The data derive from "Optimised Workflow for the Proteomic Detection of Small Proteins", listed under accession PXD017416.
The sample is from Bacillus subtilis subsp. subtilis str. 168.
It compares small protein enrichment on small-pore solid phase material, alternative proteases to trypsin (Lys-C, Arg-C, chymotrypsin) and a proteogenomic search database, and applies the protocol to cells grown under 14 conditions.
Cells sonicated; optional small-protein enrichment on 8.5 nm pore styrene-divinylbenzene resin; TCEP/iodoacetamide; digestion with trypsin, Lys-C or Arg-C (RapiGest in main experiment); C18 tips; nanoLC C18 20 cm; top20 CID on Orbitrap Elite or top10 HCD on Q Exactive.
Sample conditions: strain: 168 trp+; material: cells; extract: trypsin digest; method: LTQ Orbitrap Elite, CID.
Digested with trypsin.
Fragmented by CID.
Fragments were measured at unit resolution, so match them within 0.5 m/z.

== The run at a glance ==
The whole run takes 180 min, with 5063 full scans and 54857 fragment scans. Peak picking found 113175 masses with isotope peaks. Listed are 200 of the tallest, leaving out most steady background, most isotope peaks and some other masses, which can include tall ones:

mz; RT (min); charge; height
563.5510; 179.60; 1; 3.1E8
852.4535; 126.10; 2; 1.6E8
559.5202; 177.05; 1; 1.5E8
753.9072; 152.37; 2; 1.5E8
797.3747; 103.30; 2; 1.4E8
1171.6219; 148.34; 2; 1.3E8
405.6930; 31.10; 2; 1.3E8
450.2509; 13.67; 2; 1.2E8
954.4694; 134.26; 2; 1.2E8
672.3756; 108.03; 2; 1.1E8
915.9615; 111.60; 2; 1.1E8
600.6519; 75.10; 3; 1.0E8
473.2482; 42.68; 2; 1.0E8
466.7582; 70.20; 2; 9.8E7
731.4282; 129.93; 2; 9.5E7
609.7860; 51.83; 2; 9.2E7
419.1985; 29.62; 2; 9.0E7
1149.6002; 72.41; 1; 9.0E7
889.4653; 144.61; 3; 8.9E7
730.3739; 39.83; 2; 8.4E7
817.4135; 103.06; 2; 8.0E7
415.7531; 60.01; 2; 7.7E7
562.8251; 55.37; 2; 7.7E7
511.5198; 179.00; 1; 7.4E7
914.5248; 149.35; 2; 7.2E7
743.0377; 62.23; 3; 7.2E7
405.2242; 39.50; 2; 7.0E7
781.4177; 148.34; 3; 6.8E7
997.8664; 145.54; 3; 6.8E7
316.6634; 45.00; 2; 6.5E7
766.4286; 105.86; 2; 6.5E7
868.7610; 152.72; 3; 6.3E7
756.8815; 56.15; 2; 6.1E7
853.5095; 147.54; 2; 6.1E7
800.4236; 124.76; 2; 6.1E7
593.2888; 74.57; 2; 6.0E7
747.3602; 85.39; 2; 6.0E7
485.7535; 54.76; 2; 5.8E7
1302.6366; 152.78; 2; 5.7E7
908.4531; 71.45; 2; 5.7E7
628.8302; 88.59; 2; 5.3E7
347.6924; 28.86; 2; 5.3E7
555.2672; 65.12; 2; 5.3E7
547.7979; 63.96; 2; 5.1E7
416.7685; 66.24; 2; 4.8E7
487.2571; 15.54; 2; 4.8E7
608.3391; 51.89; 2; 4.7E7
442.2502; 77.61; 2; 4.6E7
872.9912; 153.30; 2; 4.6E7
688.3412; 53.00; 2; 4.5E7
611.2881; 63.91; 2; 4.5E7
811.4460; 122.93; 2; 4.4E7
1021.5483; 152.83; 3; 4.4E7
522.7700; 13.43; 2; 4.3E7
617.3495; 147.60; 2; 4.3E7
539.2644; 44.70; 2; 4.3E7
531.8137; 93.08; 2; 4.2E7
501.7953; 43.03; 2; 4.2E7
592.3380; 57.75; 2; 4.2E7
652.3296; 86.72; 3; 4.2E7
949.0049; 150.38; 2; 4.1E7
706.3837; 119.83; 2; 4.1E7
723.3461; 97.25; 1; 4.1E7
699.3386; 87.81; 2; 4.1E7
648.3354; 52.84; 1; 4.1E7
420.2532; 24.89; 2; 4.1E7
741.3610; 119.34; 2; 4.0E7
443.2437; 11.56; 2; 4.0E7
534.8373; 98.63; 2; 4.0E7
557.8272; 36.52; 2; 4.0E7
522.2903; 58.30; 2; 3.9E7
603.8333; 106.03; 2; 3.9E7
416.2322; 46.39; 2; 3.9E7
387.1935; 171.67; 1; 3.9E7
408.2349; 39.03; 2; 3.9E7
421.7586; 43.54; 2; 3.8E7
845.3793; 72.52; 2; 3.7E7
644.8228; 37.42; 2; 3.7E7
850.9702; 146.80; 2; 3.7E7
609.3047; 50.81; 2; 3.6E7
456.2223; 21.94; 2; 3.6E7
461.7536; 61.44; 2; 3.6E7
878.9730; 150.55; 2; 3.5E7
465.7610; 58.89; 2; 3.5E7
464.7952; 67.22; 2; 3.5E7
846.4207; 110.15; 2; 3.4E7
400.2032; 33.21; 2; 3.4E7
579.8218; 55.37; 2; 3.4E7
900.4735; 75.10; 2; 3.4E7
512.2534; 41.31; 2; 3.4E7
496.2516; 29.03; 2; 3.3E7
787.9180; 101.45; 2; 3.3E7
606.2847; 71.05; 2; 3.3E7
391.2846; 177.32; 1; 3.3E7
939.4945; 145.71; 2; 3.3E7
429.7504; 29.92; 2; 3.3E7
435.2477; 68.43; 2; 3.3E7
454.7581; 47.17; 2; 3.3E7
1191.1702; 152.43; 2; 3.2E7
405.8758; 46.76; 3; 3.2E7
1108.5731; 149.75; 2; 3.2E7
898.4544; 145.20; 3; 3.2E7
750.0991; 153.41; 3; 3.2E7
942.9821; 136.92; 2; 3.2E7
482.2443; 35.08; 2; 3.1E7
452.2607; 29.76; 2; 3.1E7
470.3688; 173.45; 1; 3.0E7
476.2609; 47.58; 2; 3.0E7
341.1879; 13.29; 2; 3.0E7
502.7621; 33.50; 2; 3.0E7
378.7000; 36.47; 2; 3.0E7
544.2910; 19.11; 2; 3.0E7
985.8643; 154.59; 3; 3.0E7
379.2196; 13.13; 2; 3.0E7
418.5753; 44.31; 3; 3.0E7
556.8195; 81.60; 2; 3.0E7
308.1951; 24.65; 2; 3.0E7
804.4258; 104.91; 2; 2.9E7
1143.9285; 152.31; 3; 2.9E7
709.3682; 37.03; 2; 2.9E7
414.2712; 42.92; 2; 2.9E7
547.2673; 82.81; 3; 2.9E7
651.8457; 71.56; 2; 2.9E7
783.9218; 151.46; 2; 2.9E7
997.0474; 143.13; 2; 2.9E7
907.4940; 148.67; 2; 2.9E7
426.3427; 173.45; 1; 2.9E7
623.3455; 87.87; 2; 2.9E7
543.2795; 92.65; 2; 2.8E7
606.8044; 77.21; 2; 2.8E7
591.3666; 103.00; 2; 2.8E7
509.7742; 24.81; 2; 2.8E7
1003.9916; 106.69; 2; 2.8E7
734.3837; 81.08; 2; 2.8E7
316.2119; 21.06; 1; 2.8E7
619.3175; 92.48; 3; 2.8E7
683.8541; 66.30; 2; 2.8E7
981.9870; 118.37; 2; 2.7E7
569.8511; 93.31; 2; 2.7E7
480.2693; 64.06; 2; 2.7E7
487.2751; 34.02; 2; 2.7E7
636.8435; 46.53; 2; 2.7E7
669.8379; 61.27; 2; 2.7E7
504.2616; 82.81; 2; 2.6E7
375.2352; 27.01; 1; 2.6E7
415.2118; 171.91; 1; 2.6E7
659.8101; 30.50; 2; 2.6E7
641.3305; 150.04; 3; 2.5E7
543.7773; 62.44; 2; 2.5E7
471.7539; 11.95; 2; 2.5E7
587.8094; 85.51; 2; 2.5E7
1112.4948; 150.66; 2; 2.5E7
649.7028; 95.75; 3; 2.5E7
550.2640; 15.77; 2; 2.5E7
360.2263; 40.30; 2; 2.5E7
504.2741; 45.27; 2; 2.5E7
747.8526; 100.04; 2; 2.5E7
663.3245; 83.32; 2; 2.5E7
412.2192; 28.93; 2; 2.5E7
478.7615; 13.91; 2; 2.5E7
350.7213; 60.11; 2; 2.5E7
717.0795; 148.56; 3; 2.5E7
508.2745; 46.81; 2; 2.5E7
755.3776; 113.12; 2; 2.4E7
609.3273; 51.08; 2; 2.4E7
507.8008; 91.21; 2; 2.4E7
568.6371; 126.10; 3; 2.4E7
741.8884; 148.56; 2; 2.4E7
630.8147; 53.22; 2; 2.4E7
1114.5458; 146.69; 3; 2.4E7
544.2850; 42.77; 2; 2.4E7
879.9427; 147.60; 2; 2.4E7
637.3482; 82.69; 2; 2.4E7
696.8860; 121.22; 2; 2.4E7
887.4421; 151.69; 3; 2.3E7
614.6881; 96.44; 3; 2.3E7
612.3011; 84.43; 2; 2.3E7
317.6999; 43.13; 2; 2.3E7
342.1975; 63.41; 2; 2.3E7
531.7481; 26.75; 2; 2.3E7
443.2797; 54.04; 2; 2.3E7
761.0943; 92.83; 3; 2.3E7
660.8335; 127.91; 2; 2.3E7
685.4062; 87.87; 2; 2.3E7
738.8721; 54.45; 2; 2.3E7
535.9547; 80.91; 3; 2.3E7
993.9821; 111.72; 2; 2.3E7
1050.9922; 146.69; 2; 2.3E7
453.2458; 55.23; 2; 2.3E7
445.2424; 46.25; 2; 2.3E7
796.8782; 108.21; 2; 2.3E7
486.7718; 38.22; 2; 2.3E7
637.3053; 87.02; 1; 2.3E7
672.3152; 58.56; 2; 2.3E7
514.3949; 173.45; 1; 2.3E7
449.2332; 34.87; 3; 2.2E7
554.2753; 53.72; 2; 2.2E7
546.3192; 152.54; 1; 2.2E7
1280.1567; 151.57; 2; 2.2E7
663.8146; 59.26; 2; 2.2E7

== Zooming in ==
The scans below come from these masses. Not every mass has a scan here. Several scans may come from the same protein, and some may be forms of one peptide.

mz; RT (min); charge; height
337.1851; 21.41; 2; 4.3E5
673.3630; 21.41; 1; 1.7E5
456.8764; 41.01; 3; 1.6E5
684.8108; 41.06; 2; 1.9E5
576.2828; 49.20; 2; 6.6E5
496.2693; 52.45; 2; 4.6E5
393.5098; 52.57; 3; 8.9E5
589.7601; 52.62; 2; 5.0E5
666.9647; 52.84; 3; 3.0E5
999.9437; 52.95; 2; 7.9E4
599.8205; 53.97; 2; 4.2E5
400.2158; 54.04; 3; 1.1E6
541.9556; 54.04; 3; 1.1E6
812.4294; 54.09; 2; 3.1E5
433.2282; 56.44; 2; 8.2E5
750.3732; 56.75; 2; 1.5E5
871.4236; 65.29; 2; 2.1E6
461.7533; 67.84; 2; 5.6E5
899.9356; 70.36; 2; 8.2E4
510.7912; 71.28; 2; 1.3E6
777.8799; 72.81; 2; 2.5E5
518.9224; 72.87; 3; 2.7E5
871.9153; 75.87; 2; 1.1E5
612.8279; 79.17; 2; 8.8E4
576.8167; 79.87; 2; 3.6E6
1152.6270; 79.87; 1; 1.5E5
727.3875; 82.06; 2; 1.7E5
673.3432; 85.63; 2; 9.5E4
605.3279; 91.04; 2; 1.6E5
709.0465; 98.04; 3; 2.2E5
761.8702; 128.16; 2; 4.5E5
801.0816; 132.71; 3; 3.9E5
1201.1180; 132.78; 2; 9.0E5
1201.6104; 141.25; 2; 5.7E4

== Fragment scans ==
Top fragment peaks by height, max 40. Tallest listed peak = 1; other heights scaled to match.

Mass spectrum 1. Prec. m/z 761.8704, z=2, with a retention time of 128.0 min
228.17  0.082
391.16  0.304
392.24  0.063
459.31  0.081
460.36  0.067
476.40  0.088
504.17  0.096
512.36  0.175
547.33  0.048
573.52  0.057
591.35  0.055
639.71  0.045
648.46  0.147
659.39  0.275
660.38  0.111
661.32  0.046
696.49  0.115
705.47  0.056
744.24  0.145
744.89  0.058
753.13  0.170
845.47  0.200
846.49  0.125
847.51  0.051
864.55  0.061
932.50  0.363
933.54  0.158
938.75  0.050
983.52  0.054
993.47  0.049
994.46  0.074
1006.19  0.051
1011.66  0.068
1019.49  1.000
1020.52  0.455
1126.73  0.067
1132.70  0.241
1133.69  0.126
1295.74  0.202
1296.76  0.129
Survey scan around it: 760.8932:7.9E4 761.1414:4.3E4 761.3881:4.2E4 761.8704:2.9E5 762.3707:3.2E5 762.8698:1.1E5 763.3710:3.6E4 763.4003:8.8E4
Identified fragments: 512.36 = y(4); 659.39 = y(5) +F; 845.47 = y(6) +W; 932.50 = y(7) +S; 1019.49 = y(8) +S; 1132.70 = y(9) +I; 1295.74 = y(10) +Y; 648.46 = y(10)(2+); 705.47 = y(11)(2+) +N; 228.17 = b(2) +LN; 391.16 = b(3) +Y; 504.17 = b(4) +I; 591.35 = b(5) +S; 864.55 = b(7) +SW; 1011.66 = b(8) +F; 1126.73 = b(9) +D; 573.52 = b(5)-H2O; 993.47 = b(8)-H2O; 994.46 = b(8)-NH3; 476.40 = a(4); 983.52 = a(8); 696.49 = b(11)(2+) or y(11)-H2O(2+); 753.13 = parent-H2O(2+); 392.24 = b(3) isotope; 933.54 = y(7) isotope; 1020.52 = y(8) isotope; 1133.69 = y(9) isotope; 1296.76 = y(10) isotope
Interpretation: LNYISSWFDQHL (very strong, 99%)
Source protein: Uncharacterized peptidase YuxL (yuxL, P39839)

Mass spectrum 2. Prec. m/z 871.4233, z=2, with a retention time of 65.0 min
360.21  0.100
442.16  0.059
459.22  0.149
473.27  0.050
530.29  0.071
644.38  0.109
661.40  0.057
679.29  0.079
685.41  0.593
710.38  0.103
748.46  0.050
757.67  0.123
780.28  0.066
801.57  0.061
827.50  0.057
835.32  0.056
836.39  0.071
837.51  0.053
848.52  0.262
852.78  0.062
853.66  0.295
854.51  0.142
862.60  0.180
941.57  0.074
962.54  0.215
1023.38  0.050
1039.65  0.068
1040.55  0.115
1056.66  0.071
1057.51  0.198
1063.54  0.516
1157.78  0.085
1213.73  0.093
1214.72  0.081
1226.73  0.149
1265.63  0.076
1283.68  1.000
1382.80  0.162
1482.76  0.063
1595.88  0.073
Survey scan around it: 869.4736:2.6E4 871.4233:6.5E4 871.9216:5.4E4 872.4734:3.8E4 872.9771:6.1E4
Identified fragments: 473.27 = y(4); 685.41 = y(6) +PD; 848.52 = y(7) +Y; 962.54 = y(8) +N; 1063.54 = y(9) +T; 1226.73 = y(10) +Y; 1283.68 = y(11) +G; 1382.80 = y(12) +V; 360.21 = b(4); 459.22 = b(5) +V; 679.29 = b(7) +GY; 780.28 = b(8) +T; 1057.51 = b(10) +NY; 1482.76 = b(14); 1595.88 = b(15) +I; 1265.63 = y(11)-H2O; 442.16 = b(5)-NH3; 661.40 = b(7)-H2O; 1040.55 = b(10)-NH3; 862.60 = parent-H2O(2+)
Interpretation: SSNAVGYTNYPDNVIK (very strong, 99%)
Source protein: Pyruvate carboxylase (pyc, Q9KWU4)

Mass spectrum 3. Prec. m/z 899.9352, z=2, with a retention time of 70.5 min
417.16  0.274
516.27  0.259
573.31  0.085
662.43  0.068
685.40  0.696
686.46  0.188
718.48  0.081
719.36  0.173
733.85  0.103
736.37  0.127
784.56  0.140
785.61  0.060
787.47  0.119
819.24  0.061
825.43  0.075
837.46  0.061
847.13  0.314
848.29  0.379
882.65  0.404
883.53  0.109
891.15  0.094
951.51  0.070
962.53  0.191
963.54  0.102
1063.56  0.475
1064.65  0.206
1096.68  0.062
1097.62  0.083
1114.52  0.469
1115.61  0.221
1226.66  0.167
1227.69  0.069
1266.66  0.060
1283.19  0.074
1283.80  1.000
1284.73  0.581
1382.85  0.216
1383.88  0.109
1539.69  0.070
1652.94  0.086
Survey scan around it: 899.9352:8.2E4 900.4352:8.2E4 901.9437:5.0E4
Relative to scan 2, this peptide measures about 57.02 Da heavier. Recurring here: that scan's y(6), y(7), y(8), y(9), y(10), y(11) and y(12). Moved by the same mass: that scan's b(4) to 417.16, b(5) to 516.27, b(7) to 736.37, b(8) to 837.46, b(10) to 1114.52.
Identified fragments: 685.40 = y(6); 848.29 = y(7) +Y; 962.53 = y(8) +N; 1063.56 = y(9) +T; 1226.66 = y(10) +Y; 1283.80 = y(11) +G; 1382.85 = y(12) +V; 784.56 = y(14)(2+) +NA; 417.16 = b(4); 516.27 = b(5) +V; 573.31 = b(6) +G; 736.37 = b(7) +Y; 837.46 = b(8) +T; 951.51 = b(9) +N; 1114.52 = b(10) +Y; 1539.69 = b(14); 1652.94 = b(15) +I; 1266.66 = y(11)-NH3; 719.36 = b(7)-NH3; 1096.68 = b(10)-H2O; 1097.62 = b(10)-NH3; 718.48 = b(7)-H2O or y(13)-H2O(2+); 891.15 = parent-H2O(2+); 686.46 = y(6) isotope; 963.54 = y(8) isotope; 1064.65 = y(9) isotope; 1115.61 = b(10) isotope; 1227.69 = y(10) isotope; 1284.73 = y(11) isotope; 1383.88 = y(12) isotope
Interpretation: (+57.02)-SSNAVGYTNYPDNVIK (moderate, 70%)
Source protein: Pyruvate carboxylase (pyc, Q9KWU4), if the peptide is right

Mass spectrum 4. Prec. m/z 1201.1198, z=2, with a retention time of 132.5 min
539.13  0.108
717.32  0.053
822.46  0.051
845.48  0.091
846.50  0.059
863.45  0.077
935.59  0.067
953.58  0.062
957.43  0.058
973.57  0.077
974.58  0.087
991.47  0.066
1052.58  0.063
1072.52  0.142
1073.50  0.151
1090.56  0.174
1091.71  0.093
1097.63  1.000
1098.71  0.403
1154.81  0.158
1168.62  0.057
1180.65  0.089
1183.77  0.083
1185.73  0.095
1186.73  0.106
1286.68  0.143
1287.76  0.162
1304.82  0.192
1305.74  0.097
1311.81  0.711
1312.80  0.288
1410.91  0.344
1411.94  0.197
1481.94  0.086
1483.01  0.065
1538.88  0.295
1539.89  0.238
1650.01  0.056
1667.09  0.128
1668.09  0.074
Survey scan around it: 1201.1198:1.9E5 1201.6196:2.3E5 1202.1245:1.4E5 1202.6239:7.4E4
Identified fragments: 1097.63 = y(9); 1311.81 = y(11) +IT; 1410.91 = y(12) +V; 1481.94 = y(13) +A; 1538.88 = y(14) +G; 1667.09 = y(15) +Q; 863.45 = b(8); 991.47 = b(10) +GA; 1090.56 = b(11) +V; 1304.82 = b(13) +IT; 1180.65 = y(10)-H2O; 1650.01 = y(15)-NH3; 717.32 = b(7)-H2O; 845.48 = b(8)-H2O; 973.57 = b(10)-H2O; 974.58 = b(10)-NH3; 1072.52 = b(11)-H2O; 1073.50 = b(11)-NH3; 1185.73 = b(12)-H2O; 1186.73 = b(12)-NH3; 1286.68 = b(13)-H2O; 1287.76 = b(13)-NH3; 1091.71 = b(11) isotope; 1098.71 = y(9) isotope; 1305.74 = b(13) isotope; 1312.80 = y(11) isotope; 1411.94 = y(12) isotope; 1483.01 = y(13) isotope; 1539.89 = y(14) isotope; 1668.09 = y(15) isotope
Interpretation: LDTGNSFQGAVITPYYDSLLVK (strong, 90%)
Source protein: Pyruvate carboxylase (pyc, Q9KWU4)

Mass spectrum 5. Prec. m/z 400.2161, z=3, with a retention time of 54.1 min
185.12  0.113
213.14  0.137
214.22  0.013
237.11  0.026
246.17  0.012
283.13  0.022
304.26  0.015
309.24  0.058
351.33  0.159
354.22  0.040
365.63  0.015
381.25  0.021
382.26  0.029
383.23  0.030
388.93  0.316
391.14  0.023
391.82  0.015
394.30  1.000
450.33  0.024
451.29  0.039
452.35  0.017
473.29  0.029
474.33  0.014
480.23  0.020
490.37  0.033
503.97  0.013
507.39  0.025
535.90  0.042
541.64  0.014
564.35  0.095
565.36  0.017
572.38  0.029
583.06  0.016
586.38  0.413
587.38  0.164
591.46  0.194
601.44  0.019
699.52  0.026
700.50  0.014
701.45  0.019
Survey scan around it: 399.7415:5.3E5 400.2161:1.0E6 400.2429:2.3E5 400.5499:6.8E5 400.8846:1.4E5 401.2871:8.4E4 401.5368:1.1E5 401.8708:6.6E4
Identified fragments: 451.29 = y(3) +FER; 564.35 = y(4) +L; 351.33 = y(5)(2+) +H; 450.33 = y(7)(2+) +VV; 507.39 = y(8)(2+) +N; 535.90 = y(9)(2+) +G; 381.25 = b(4)-H2O; 382.26 = b(4)-NH3; 480.23 = b(5)-H2O; 309.24 = b(6)-H2O(2+); 394.30 = parent-H2O(3+); 565.36 = y(4) isotope
Interpretation: QGNVVHLFER (very strong, 99%)
Source protein: Pyruvate carboxylase (pyc, Q9KWU4)

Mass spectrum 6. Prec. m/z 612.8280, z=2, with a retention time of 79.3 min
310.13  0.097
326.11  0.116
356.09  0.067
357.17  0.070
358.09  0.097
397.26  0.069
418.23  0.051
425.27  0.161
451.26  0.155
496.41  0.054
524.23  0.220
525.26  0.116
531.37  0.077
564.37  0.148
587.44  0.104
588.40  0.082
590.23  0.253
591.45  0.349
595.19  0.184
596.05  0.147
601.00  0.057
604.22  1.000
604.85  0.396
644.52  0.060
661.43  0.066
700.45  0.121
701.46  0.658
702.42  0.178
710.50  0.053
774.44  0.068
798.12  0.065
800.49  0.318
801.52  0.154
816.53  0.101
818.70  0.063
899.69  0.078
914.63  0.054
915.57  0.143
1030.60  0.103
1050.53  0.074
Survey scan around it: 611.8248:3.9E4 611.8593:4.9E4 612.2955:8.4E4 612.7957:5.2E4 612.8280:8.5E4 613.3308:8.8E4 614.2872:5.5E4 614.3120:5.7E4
Identified fragments: 451.26 = y(3) +FER; 564.37 = y(4) +L; 701.46 = y(5) +H; 800.49 = y(6) +V; 899.69 = y(7) +V; 326.11 = b(3) +(+26.02)-QGN; 425.27 = b(4) +V; 524.23 = b(5) +V; 661.43 = b(6) +H; 774.44 = b(7) +L; 1050.53 = b(9) +FE; 397.26 = a(4); 496.41 = a(5); 604.22 = parent-H2O(2+); 702.42 = y(5) isotope; 801.52 = y(6) isotope
Interpretation: (+26.02)-QGNVVHLFER (strong, 90%)
Source protein: Pyruvate carboxylase (pyc, Q9KWU4)

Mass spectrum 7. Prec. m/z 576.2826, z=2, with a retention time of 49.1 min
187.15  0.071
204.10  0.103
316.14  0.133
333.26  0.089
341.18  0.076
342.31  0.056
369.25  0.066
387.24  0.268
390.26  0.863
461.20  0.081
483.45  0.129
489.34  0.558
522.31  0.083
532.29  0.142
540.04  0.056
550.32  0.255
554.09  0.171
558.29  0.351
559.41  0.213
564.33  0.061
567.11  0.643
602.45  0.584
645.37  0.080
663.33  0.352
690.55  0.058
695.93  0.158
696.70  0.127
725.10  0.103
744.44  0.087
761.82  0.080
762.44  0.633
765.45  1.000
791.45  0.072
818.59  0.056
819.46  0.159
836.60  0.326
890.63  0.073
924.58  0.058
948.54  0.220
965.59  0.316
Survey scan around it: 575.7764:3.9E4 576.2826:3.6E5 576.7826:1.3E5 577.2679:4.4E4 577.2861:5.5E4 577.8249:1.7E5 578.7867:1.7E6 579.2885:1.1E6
Identified fragments: 204.10 = y(2) +GK; 333.26 = y(3) +E; 390.26 = y(4) +G; 489.34 = y(5) +V; 602.45 = y(6) +L; 765.45 = y(7) +Y; 836.60 = y(8) +A; 965.59 = y(9) +E; 483.45 = y(9)(2+); 316.14 = b(3) +ADE; 387.24 = b(4) +A; 550.32 = b(5) +Y; 663.33 = b(6) +L; 762.44 = b(7) +V; 819.46 = b(8) +G; 948.54 = b(9) +E; 818.59 = y(8)-H2O; 369.25 = b(4)-H2O; 532.29 = b(5)-H2O; 645.37 = b(6)-H2O; 744.44 = b(7)-H2O; 522.31 = a(5); 791.45 = a(8); 567.11 = parent-H2O(2+)
Interpretation: ADEAYLVGEGK (very strong, 99%)
Source protein: Pyruvate carboxylase (pyc, Q9KWU4)

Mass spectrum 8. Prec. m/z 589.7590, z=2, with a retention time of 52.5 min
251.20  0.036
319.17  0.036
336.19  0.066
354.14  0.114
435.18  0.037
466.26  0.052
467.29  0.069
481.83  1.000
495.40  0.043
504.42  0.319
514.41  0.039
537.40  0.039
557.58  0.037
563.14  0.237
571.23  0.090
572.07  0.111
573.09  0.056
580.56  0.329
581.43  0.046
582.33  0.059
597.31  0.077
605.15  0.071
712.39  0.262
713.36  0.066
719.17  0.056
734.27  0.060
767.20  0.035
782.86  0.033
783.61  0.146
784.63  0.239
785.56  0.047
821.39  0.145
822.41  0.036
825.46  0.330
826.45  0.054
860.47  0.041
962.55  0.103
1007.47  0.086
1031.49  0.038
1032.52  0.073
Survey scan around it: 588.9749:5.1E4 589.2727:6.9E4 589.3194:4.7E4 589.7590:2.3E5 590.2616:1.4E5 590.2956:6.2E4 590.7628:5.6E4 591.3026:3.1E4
Identified fragments: 319.17 = y(3) +GDK; 466.26 = y(4) +F; 597.31 = y(5) +M; 712.39 = y(6) +D; 825.46 = y(7) +L; 962.55 = y(8) +H; 481.83 = y(8)(2+); 354.14 = b(3) +SEH; 467.29 = b(4) +L; 582.33 = b(5) +D; 713.36 = b(6) +M; 860.47 = b(7) +F; 1032.52 = b(9) +GD; 336.19 = b(3)-H2O; 580.56 = parent-H2O(2+); 826.45 = y(7) isotope
Interpretation: SEHLDMFGDK (very strong, 99%)
Source protein: Pyruvate carboxylase (pyc, Q9KWU4)

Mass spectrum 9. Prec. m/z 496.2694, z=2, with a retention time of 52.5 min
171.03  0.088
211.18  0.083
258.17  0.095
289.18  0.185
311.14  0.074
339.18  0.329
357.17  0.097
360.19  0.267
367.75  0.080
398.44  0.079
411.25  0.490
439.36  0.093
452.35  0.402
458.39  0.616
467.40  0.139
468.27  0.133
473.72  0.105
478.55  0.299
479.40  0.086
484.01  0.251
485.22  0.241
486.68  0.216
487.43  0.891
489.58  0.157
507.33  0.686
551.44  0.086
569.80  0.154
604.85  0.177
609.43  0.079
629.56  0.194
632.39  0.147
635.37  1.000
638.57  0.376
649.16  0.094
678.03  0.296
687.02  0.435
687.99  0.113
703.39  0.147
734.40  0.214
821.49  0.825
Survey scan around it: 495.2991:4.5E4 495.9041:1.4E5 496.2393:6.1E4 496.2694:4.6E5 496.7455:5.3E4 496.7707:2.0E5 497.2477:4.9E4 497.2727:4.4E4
Identified fragments: 289.18 = y(2) +NR; 360.19 = y(3) +A; 507.33 = y(4) +F; 635.37 = y(5) +Q; 734.40 = y(6) +V; 367.75 = y(6)(2+); 821.49 = y(7) +S; 411.25 = y(7)(2+); 171.03 = b(2) +GI; 258.17 = b(3) +S; 357.17 = b(4) +V; 632.39 = b(6) +QF; 703.39 = b(7) +A; 339.18 = b(4)-H2O; 487.43 = parent-H2O(2+)
Interpretation: GISVQFANR (very strong, 99%)
Source protein: Uncharacterized protein YflK (yflK, O34542)

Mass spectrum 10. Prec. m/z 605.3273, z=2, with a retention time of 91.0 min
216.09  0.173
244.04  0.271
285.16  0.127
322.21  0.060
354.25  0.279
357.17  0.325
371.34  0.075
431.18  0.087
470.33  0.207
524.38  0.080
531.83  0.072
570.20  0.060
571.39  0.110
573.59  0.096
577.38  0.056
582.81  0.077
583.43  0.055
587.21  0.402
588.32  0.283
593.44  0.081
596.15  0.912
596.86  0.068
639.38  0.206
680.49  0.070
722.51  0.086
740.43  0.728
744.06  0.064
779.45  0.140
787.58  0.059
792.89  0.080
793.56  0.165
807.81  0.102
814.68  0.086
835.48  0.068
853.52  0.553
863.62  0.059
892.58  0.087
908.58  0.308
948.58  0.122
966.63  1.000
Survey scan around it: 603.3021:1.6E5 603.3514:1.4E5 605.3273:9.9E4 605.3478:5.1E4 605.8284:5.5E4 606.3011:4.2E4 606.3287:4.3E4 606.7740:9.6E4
Identified fragments: 322.21 = y(2) +FR; 524.38 = y(4) +TT; 639.38 = y(5) +D; 740.43 = y(6) +T; 853.52 = y(7) +L; 966.63 = y(8) +L; 244.04 = b(2) +(+57.02)-SV; 357.17 = b(3) +L; 470.33 = b(4) +L; 571.39 = b(5) +T; 787.58 = b(7) +DT; 835.48 = y(7)-H2O; 948.58 = y(8)-H2O; 216.09 = a(2); 596.15 = parent-H2O(2+)
Interpretation: (+57.02)-SVLLTDTTFR (moderate, 65%)
Source protein: Pyruvate carboxylase (pyc, Q9KWU4), if the peptide is right

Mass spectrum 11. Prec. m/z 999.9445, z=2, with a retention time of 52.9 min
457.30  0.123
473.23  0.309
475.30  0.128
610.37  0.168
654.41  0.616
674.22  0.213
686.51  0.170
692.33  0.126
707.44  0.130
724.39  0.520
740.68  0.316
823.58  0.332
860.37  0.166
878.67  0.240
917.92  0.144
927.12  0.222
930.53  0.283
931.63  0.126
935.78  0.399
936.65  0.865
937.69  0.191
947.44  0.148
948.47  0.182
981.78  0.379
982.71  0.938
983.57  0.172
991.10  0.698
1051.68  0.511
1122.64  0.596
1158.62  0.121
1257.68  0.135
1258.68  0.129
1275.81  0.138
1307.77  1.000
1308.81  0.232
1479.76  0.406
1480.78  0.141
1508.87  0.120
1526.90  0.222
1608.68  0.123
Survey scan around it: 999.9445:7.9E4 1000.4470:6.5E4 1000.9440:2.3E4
Identified fragments: 473.23 = y(5); 610.37 = y(6) +H; 724.39 = y(7) +N; 823.58 = y(8) +V; 936.65 = y(9) +L; 1051.68 = y(10) +D; 1122.64 = y(11) +A; 1307.77 = y(13) +GQ; 654.41 = y(13)(2+); 1479.76 = y(15) +GD; 740.68 = y(15)(2+); 1608.68 = y(16) +E; 878.67 = y(17)(2+) +F; 935.78 = y(18)(2+) +N; 692.33 = b(6); 948.47 = b(9) +GQA; 707.44 = y(7)-NH3; 674.22 = b(6)-H2O; 860.37 = b(8)-NH3; 930.53 = b(9)-H2O; 1158.62 = b(11)-H2O; 1257.68 = b(12)-H2O; 1508.87 = b(14)-H2O; 991.10 = parent-H2O(2+); 931.63 = b(9)-H2O isotope; 937.69 = y(9) isotope; 1258.68 = b(12)-H2O isotope; 1308.81 = y(13) isotope; 1480.78 = y(15) isotope
Interpretation: ENFEGDGQADLVNHGGPDK (very strong, 99%)
Source protein: Uncharacterized protein YflK (yflK, O34542)

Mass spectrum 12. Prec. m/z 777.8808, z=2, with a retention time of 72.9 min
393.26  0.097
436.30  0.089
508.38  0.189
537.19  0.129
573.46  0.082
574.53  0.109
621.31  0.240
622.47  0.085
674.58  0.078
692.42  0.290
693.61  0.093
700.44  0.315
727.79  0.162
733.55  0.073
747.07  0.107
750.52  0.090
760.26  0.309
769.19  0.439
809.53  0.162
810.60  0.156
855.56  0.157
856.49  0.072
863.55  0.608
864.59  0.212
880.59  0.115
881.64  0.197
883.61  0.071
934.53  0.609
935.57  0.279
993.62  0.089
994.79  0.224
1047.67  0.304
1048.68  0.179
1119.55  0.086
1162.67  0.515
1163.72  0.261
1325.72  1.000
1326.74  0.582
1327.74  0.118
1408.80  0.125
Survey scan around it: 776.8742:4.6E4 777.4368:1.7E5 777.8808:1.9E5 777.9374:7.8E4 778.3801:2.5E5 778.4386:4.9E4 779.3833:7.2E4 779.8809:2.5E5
Identified fragments: 436.30 = y(4); 700.44 = y(6) +YT; 863.55 = y(7) +Y; 934.53 = y(8) +A; 1047.67 = y(9) +L; 1162.67 = y(10) +D; 1325.72 = y(11) +Y; 727.79 = y(12)(2+) +K; 393.26 = b(3) +TKY; 508.38 = b(4) +D; 621.31 = b(5) +L; 692.42 = b(6) +A; 855.56 = b(7) +Y; 1119.55 = b(9) +YT; 1408.80 = b(12) +SMA; 674.58 = b(6)-H2O; 769.19 = parent-H2O(2+); 622.47 = b(5) isotope; 693.61 = b(6) isotope; 856.49 = b(7) isotope; 864.59 = y(7) isotope; 935.57 = y(8) isotope; 1048.68 = y(9) isotope; 1163.72 = y(10) isotope; 1326.74 = y(11) isotope
Interpretation: TKYDLAYYTSMAK (very strong, 99%)
Source protein: Pyruvate carboxylase (pyc, Q9KWU4)

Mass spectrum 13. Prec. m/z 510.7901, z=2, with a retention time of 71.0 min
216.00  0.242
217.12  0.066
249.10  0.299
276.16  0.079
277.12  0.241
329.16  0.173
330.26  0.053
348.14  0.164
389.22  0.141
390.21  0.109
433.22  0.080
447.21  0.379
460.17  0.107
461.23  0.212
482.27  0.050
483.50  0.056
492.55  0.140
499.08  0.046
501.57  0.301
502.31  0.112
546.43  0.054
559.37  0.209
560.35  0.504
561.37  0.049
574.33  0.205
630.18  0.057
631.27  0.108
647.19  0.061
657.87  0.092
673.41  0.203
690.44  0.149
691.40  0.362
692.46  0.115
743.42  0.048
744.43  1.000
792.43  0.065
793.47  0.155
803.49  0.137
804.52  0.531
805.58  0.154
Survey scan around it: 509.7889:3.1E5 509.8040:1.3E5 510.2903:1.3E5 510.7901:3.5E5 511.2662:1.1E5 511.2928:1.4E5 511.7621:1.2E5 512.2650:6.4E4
Identified fragments: 276.16 = y(2) +EK; 390.21 = y(3) +N; 447.21 = y(4) +G; 560.35 = y(5) +L; 673.41 = y(6) +L; 744.43 = y(7) +A; 277.12 = b(2) +YL; 348.14 = b(3) +A; 461.23 = b(4) +L; 574.33 = b(5) +L; 631.27 = b(6) +G; 249.10 = a(2); 433.22 = a(4); 546.43 = a(5); 501.57 = parent-H2O(2+); 561.37 = y(5) isotope
Interpretation: YLALLGNEK (very strong, 99%)
Source protein: Uncharacterized peptidase YuxL (yuxL, P39839)

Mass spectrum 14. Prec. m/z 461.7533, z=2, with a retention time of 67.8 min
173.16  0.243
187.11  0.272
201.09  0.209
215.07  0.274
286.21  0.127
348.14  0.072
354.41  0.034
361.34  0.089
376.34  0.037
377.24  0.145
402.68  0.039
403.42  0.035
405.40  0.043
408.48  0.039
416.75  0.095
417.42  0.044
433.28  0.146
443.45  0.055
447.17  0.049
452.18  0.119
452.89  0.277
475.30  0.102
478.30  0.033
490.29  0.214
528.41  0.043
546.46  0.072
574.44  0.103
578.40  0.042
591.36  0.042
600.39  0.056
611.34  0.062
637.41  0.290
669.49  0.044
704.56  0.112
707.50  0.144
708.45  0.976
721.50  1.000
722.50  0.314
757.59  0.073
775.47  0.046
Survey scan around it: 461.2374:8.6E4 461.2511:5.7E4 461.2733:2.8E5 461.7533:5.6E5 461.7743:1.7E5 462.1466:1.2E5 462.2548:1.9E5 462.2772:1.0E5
Identified fragments: 377.24 = y(3) +SDR; 490.29 = y(4) +I; 637.41 = y(5) +F; 708.45 = y(6) +A; 215.07 = b(2) +TL; 286.21 = b(3) +A; 433.28 = b(4) +F; 546.46 = b(5) +I; 528.41 = b(5)-H2O; 187.11 = a(2); 452.89 = parent-H2O(2+)
Interpretation: TLAFISDR (very strong, 99%)
Source protein: Uncharacterized peptidase YuxL (yuxL, P39839)

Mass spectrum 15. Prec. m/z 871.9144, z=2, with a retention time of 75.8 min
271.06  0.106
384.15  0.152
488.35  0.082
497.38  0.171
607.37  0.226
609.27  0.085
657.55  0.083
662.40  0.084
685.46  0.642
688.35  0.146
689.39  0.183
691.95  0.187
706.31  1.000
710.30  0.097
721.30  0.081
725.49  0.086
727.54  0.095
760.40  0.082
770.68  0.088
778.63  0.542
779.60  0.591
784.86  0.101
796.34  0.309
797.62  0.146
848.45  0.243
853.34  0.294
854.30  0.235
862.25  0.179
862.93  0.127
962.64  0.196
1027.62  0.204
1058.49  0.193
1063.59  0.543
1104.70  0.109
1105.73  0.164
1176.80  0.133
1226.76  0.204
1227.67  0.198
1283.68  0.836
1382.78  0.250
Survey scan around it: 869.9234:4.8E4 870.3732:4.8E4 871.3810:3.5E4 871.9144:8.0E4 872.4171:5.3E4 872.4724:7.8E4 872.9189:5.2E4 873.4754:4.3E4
Against scan 2, the neutral mass is about 0.98 Da heavier. Recurring here: that scan's y(6), y(7), y(8), y(9), y(10), y(11) and y(12).
Identified fragments: 685.46 = y(6); 848.45 = y(7) +Y; 962.64 = y(8) +N; 1063.59 = y(9) +T; 1226.76 = y(10) +Y; 1283.68 = y(11) +G; 1382.78 = y(12) +V; 691.95 = y(12)(2+); 727.54 = y(13)(2+) +A; 784.86 = y(14)(2+) +N(+0.98); 1058.49 = b(10); 662.40 = b(7)-H2O; 862.93 = parent-H2O(2+); 1227.67 = y(10) isotope
Interpretation: SSN(+0.98)AVGYTNYPDNVIK (strong, 95%)
Source protein: Pyruvate carboxylase (pyc, Q9KWU4)

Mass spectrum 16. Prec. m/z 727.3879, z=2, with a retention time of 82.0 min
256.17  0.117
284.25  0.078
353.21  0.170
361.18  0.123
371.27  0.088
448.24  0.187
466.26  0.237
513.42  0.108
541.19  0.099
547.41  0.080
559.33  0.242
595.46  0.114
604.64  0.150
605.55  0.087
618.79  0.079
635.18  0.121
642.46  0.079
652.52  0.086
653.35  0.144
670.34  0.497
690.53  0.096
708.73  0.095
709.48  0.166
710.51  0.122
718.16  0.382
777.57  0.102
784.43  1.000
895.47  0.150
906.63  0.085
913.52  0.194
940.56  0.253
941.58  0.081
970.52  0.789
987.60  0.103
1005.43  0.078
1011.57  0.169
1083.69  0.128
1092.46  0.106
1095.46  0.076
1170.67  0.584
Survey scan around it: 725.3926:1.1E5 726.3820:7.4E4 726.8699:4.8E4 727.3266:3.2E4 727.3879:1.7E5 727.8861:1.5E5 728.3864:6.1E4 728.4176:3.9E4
Identified fragments: 559.33 = y(5); 784.43 = y(7) +PQ; 913.52 = y(8) +E; 970.52 = y(9) +G; 1083.69 = y(10) +I; 1170.67 = y(11) +S; 284.25 = b(2) +(+57.02)-LI; 371.27 = b(3) +S; 670.34 = b(6) +IGE; 353.21 = b(3)-H2O; 466.26 = b(4)-H2O; 256.17 = a(2); 513.42 = a(5); 895.47 = b(8) or y(8)-H2O; 718.16 = parent-H2O(2+)
Interpretation: (+57.02)-LISIGEPQPDATR (moderate, 70%)
Source protein: Pyruvate carboxylase (pyc, Q9KWU4), if the peptide is right

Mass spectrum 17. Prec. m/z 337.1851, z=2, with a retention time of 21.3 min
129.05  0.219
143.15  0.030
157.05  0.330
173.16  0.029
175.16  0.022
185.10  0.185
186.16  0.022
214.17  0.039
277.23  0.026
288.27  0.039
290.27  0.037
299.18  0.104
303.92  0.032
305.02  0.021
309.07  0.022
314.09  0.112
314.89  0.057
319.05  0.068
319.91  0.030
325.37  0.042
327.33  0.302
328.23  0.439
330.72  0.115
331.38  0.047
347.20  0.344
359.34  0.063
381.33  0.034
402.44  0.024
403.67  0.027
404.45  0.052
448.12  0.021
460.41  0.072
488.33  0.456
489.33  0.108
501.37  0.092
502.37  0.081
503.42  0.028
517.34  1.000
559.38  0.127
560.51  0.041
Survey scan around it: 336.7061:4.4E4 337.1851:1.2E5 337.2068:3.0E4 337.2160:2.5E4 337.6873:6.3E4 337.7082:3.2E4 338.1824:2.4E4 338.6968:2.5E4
Identified fragments: 175.16 = y(1) +R; 290.27 = y(2) +D; 347.20 = y(3) +G; 517.34 = y(5) +GL; 157.05 = b(2) +GV; 214.17 = b(3) +G; 327.33 = b(4) +L; 129.05 = a(2); 328.23 = parent-H2O(2+)
Interpretation: GVGLGDR (very strong, 99%)
Source protein: Pyruvate carboxylase (pyc, Q9KWU4)

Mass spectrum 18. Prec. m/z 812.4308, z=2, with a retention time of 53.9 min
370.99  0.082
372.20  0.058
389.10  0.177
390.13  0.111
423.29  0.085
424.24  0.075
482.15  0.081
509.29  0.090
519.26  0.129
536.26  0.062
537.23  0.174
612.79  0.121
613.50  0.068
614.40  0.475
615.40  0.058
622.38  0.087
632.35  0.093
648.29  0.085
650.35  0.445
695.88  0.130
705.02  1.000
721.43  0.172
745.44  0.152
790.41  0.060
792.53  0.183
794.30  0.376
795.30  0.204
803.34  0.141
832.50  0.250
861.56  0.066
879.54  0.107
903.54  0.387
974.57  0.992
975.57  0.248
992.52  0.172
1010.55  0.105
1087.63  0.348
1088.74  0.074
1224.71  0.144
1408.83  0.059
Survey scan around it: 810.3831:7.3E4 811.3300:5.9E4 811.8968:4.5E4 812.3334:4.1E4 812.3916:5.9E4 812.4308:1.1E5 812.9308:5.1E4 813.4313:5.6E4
Identified fragments: 614.40 = y(6); 745.44 = y(7) +M; 832.50 = y(8) +S; 903.54 = y(9) +A; 974.57 = y(10) +A; 1087.63 = y(11) +I; 1224.71 = y(12) +H; 612.79 = y(12)(2+); 1408.83 = y(14) +PS; 705.02 = y(14)(2+); 537.23 = b(5); 650.35 = b(6) +I; 721.43 = b(7) +A; 792.53 = b(8) +A; 879.54 = b(9) +S; 1010.55 = b(10) +M; 695.88 = y(14)-H2O(2+); 519.26 = b(5)-H2O; 632.35 = b(6)-H2O; 861.56 = b(9)-H2O; 992.52 = b(10)-H2O; 509.29 = a(5); 622.38 = a(6); 803.34 = parent-H2O(2+); 615.40 = y(6) isotope; 975.57 = y(10) isotope; 1088.74 = y(11) isotope
Interpretation: TNPSHIAASMPGTVIK (very strong, 99%)
Source protein: Pyruvate carboxylase (pyc, Q9KWU4)

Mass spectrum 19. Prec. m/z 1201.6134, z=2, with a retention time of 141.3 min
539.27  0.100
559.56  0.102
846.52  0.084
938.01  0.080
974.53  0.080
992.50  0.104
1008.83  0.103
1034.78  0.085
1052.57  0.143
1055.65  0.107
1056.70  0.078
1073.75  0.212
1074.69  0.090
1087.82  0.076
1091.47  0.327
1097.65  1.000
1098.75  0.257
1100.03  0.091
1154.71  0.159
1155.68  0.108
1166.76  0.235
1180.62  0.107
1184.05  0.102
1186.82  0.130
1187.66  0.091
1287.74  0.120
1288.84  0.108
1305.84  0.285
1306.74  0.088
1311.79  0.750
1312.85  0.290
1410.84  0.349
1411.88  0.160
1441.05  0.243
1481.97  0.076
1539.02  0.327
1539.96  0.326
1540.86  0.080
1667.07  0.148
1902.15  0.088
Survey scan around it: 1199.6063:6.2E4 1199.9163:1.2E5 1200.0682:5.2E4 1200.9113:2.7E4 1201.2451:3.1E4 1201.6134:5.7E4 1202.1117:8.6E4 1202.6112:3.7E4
Against scan 4, this peptide measures about 0.99 Da heavier. Recurring here: scan 4's y(9), y(11), y(12), y(13), y(14) and y(15).
Identified fragments: 559.56 = y(5); 1097.65 = y(9); 1311.79 = y(11) +IT; 1410.84 = y(12) +V; 1481.97 = y(13) +A; 1539.02 = y(14) +G; 1667.07 = y(15) +Q; 1008.83 = y(18)(2+) +N(+0.98)SF; 1087.82 = y(20)(2+) +TG; 992.50 = b(10); 1091.47 = b(11) +V; 1305.84 = b(13) +IT; 1180.62 = y(10)-H2O; 846.52 = b(8)-H2O; 974.53 = b(10)-H2O; 1287.74 = b(13)-H2O; 1098.75 = y(9) isotope; 1288.84 = b(13)-H2O isotope; 1306.74 = b(13) isotope; 1312.85 = y(11) isotope; 1411.88 = y(12) isotope; 1539.96 = y(14) isotope
Interpretation: LDTGN(+0.98)SFQGAVITPYYDSLLVK (moderate, 70%); else LDTGNSFQ(+0.98)GAVITPYYDSLLVK (very weak, 10%)
Source protein: Pyruvate carboxylase (pyc, Q9KWU4), if the peptide is right

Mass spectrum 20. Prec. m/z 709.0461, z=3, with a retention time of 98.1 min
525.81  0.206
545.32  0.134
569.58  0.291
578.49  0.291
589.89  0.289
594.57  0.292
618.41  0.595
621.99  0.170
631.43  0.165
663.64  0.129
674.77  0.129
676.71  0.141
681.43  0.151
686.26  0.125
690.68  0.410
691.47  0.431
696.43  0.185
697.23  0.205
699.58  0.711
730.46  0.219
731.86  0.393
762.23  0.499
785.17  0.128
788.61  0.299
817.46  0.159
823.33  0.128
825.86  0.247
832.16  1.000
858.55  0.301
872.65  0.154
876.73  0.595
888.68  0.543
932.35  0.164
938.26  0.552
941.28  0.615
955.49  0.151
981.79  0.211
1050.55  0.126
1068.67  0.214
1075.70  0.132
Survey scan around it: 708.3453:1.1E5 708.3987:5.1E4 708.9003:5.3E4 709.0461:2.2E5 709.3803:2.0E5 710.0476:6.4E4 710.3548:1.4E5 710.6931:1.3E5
Identified fragments: 1050.55 = y(9); 525.81 = y(9)(2+); 589.89 = y(10)(2+) +K; 618.41 = y(11)(2+) +G; 674.77 = y(12)(2+) +L; 731.86 = y(13)(2+) +N; 788.61 = y(14)(2+) +L; 832.16 = y(15)(2+) +S; 888.68 = y(16)(2+) +L; 938.26 = y(17)(2+) +V; 1075.70 = b(10)
Interpretation: YSVLSLNLGKPQTLEYDGK (very strong, 99%)
Source protein: Uncharacterized protein YflK (yflK, O34542)

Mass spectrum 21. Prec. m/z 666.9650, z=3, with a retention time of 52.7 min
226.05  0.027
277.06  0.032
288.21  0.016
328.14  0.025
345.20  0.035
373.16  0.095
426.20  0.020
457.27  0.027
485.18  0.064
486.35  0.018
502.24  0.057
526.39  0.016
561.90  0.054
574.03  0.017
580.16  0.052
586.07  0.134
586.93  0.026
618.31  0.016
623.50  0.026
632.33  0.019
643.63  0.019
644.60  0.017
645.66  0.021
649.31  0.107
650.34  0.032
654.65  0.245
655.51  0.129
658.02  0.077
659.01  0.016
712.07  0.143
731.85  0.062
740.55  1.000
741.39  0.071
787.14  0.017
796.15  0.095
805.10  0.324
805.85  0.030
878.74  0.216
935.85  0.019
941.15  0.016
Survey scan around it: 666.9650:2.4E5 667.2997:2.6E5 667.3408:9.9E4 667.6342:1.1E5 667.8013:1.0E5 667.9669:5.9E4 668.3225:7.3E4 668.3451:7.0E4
The same neutral mass as scan 11, at another charge and at about the same time. Shared peaks include that scan's y(13)(2+), y(15)(2+) and y(17)(2+).
Identified fragments: 561.90 = y(11)(2+); 654.65 = y(13)(2+) +GQ; 712.07 = y(14)(2+) +D; 740.55 = y(15)(2+) +G; 805.10 = y(16)(2+) +E; 878.74 = y(17)(2+) +F; 586.07 = y(17)(3+); 796.15 = y(16)-H2O(2+); 226.05 = b(2)-H2O; 373.16 = b(3)-H2O; 502.24 = b(4)-H2O
Interpretation: ENFEGDGQADLVNHGGPDK (strong, 90%)
Source protein: Uncharacterized protein YflK (yflK, O34542)

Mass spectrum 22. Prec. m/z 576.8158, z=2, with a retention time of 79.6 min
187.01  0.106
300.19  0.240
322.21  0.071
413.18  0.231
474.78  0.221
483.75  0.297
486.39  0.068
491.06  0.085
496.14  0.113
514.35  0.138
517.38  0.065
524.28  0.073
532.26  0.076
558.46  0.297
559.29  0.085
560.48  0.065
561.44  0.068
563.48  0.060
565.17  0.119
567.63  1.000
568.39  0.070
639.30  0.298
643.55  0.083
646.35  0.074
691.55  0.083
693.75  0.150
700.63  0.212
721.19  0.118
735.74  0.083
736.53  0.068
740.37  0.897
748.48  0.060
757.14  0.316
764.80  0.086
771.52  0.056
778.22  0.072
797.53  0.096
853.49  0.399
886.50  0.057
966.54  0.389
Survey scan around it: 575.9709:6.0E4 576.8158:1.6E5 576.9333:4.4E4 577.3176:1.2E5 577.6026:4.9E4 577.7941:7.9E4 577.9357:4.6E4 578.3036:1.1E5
Identified fragments: 322.21 = y(2) +FR; 524.28 = y(4) +TT; 639.30 = y(5) +D; 740.37 = y(6) +T; 853.49 = y(7) +L; 966.54 = y(8) +L; 483.75 = y(8)(2+); 187.01 = b(2) +SV; 300.19 = b(3) +L; 413.18 = b(4) +L; 514.35 = b(5) +T; 474.78 = y(8)-H2O(2+); 486.39 = a(5); 567.63 = parent-H2O(2+)
Interpretation: SVLLTDTTFR (very strong, 99%)
Source protein: Pyruvate carboxylase (pyc, Q9KWU4)

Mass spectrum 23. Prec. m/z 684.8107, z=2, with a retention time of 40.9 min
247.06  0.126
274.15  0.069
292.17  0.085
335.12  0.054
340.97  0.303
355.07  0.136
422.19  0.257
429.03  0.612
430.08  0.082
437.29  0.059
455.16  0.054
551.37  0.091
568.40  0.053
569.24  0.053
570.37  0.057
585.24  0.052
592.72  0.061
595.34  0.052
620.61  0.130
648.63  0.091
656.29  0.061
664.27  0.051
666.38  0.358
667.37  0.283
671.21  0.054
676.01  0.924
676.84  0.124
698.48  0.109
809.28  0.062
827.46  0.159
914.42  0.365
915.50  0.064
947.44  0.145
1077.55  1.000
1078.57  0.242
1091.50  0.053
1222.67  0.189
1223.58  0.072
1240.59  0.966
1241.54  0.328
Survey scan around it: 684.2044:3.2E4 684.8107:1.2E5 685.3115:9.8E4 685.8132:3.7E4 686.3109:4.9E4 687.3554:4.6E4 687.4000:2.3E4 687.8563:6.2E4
Identified fragments: 335.12 = y(3) +GMK; 422.19 = y(4) +S; 551.37 = y(5) +E; 698.48 = y(6) +F; 827.46 = y(7) +E; 914.42 = y(8) +S; 1077.55 = y(9) +Y; 1240.59 = y(10) +Y; 292.17 = b(2) +KY; 455.16 = b(3) +Y; 947.44 = b(7); 1091.50 = b(9) +SG; 1222.67 = b(10) +M; 340.97 = y(6)-H2O(2+); 809.28 = y(7)-H2O; 274.15 = b(2)-H2O; 437.29 = b(3)-H2O; 676.01 = parent-H2O(2+); 915.50 = y(8) isotope; 1078.57 = y(9) isotope; 1241.54 = y(10) isotope
Interpretation: KYYSEFESGMK (very strong, 99%)
Source protein: Pyruvate carboxylase (pyc, Q9KWU4)

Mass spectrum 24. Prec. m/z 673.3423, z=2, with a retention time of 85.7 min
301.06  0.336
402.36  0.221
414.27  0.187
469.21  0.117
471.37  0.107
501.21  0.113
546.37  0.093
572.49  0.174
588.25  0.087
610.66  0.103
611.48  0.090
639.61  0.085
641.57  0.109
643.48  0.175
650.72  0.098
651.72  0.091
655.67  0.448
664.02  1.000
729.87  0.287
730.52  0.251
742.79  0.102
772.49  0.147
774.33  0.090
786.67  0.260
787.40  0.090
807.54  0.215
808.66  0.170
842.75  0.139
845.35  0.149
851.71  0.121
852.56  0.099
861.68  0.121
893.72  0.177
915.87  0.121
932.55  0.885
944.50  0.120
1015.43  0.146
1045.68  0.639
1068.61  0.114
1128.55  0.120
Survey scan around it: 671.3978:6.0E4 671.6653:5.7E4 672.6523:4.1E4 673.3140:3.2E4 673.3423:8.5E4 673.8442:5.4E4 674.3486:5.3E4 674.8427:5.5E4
Identified fragments: 402.36 = y(4); 572.49 = y(6) +AV; 643.48 = y(7) +A; 772.49 = y(8) +E; 932.55 = y(9) +C(+57.02); 1045.68 = y(10) +I; 301.06 = b(2) +(+57.02)-DQ; 414.27 = b(3) +I; 774.33 = b(6) +C(+57.02)EA; 845.35 = b(7) +A; 944.50 = b(8) +V; 1015.43 = b(9) +A; 1128.55 = b(10) +L; 546.37 = a(4); 664.02 = parent-H2O(2+)
Interpretation: (+57.02)-DQIC(+57.02)EAAVALAK (moderate, 65%); else D(+57.02)QIC(+57.02)EAAVALAK (very weak, 5%)
Source protein: Pyruvate carboxylase (pyc, Q9KWU4), if the peptide is right

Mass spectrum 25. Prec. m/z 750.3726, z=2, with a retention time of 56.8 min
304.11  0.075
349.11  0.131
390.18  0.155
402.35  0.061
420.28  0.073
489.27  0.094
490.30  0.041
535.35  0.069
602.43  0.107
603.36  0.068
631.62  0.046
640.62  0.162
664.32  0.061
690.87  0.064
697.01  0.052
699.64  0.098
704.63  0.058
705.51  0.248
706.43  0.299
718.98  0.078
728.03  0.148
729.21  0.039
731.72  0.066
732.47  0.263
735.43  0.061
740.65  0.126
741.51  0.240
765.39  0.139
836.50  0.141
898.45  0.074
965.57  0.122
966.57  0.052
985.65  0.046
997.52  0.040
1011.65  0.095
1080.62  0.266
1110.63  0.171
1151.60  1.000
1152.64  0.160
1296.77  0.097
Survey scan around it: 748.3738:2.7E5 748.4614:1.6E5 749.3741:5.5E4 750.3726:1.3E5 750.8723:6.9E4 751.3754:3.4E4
Relative to scan 7, this peptide measures about 348.18 Da heavier. Recurring here: that scan's y(4), y(5), y(6), y(7), y(8) and y(9). Shifted by that mass: that scan's b(3) to 664.32 (b(5) here), b(4) to 735.43 (b(6) here), b(5) to 898.45 (b(7) here), b(6) to 1011.65 (b(8) here), b(7) to 1110.63 (b(9) here).
Identified fragments: 390.18 = y(4); 489.27 = y(5) +V; 602.43 = y(6) +L; 765.39 = y(7) +Y; 836.50 = y(8) +A; 965.57 = y(9) +E; 1080.62 = y(10) +D; 1151.60 = y(11) +A; 640.62 = y(12)(2+) +K; 349.11 = b(2) +(+57.02)-YK; 420.28 = b(3) +A; 535.35 = b(4) +D; 664.32 = b(5) +E; 735.43 = b(6) +A; 898.45 = b(7) +Y; 1011.65 = b(8) +L; 1110.63 = b(9) +V; 1296.77 = b(11) +GE; 402.35 = b(3)-H2O; 741.51 = parent-H2O(2+); 490.30 = y(5) isotope; 966.57 = y(9) isotope; 1152.64 = y(11) isotope
Interpretation: (+57.02)-YKADEAYLVGEGK (moderate, 70%)
Source protein: Pyruvate carboxylase (pyc, Q9KWU4), if the peptide is right

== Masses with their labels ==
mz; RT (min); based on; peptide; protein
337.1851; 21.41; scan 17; GVGLGDR; pyc
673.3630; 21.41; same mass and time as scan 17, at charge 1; GVGLGDR; pyc
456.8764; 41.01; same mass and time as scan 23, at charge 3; KYYSEFESGMK; pyc
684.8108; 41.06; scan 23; KYYSEFESGMK; pyc
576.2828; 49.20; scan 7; ADEAYLVGEGK; pyc
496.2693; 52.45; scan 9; GISVQFANR; yflK
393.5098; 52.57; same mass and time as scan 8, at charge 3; SEHLDMFGDK; pyc
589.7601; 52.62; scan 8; SEHLDMFGDK; pyc
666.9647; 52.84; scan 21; ENFEGDGQADLVNHGGPDK; yflK
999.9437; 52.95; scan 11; ENFEGDGQADLVNHGGPDK; yflK
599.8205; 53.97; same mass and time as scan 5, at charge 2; QGNVVHLFER; pyc
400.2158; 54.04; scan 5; QGNVVHLFER; pyc
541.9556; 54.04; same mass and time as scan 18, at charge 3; TNPSHIAASMPGTVIK; pyc
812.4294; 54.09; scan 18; TNPSHIAASMPGTVIK; pyc
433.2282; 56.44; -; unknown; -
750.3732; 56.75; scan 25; (+57.02)-YKADEAYLVGEGK (uncertain); pyc, if the peptide is right
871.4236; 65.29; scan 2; SSNAVGYTNYPDNVIK; pyc
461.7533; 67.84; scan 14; TLAFISDR; yuxL
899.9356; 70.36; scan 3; (+57.02)-SSNAVGYTNYPDNVIK (uncertain); pyc, if the peptide is right
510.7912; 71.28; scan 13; YLALLGNEK; yuxL
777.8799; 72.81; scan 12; TKYDLAYYTSMAK; pyc
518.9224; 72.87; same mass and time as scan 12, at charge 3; TKYDLAYYTSMAK; pyc
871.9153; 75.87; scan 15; SSN(+0.98)AVGYTNYPDNVIK; pyc
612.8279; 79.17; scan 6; (+26.02)-QGNVVHLFER; pyc
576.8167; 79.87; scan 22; SVLLTDTTFR; pyc
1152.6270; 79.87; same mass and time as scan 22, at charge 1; SVLLTDTTFR; pyc
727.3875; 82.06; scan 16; (+57.02)-LISIGEPQPDATR (uncertain); pyc, if the peptide is right
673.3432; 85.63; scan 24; (+57.02)-DQIC(+57.02)EAAVALAK (uncertain); pyc, if the peptide is right
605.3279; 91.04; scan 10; (+57.02)-SVLLTDTTFR (uncertain); pyc, if the peptide is right
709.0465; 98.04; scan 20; YSVLSLNLGKPQTLEYDGK; yflK
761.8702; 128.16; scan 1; LNYISSWFDQHL; yuxL
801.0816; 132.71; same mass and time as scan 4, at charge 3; LDTGNSFQGAVITPYYDSLLVK; pyc
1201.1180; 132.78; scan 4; LDTGNSFQGAVITPYYDSLLVK; pyc
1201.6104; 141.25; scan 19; LDTGN(+0.98)SFQGAVITPYYDSLLVK (uncertain); pyc, if the peptide is right

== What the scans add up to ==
- Scans 1, 13 and 14: 3 peptides of Uncharacterized peptidase YuxL (yuxL, P39839). These scans cover residues 77-84, 252-260 and 646-657 of its 657 residues.
- Scans 2, 4, 5, 6, 7, 8, 12, 15, 17, 18, 22 and 23: 10 peptides of Pyruvate carboxylase (pyc, Q9KWU4). These scans cover residues 49-59, 112-121, 223-232, 378-399, 533-542, 616-631, 687-699, 813-823, 848-854 and 1075-1090 of its 1148 residues. Scans 3, 10, 16, 19, 24 and 25 may belong here too.
- Scans 9, 11, 20 and 21: 3 peptides of Uncharacterized protein YflK (yflK, O34542). These scans cover residues 6-24, 44-62 and 173-181 of its 221 residues.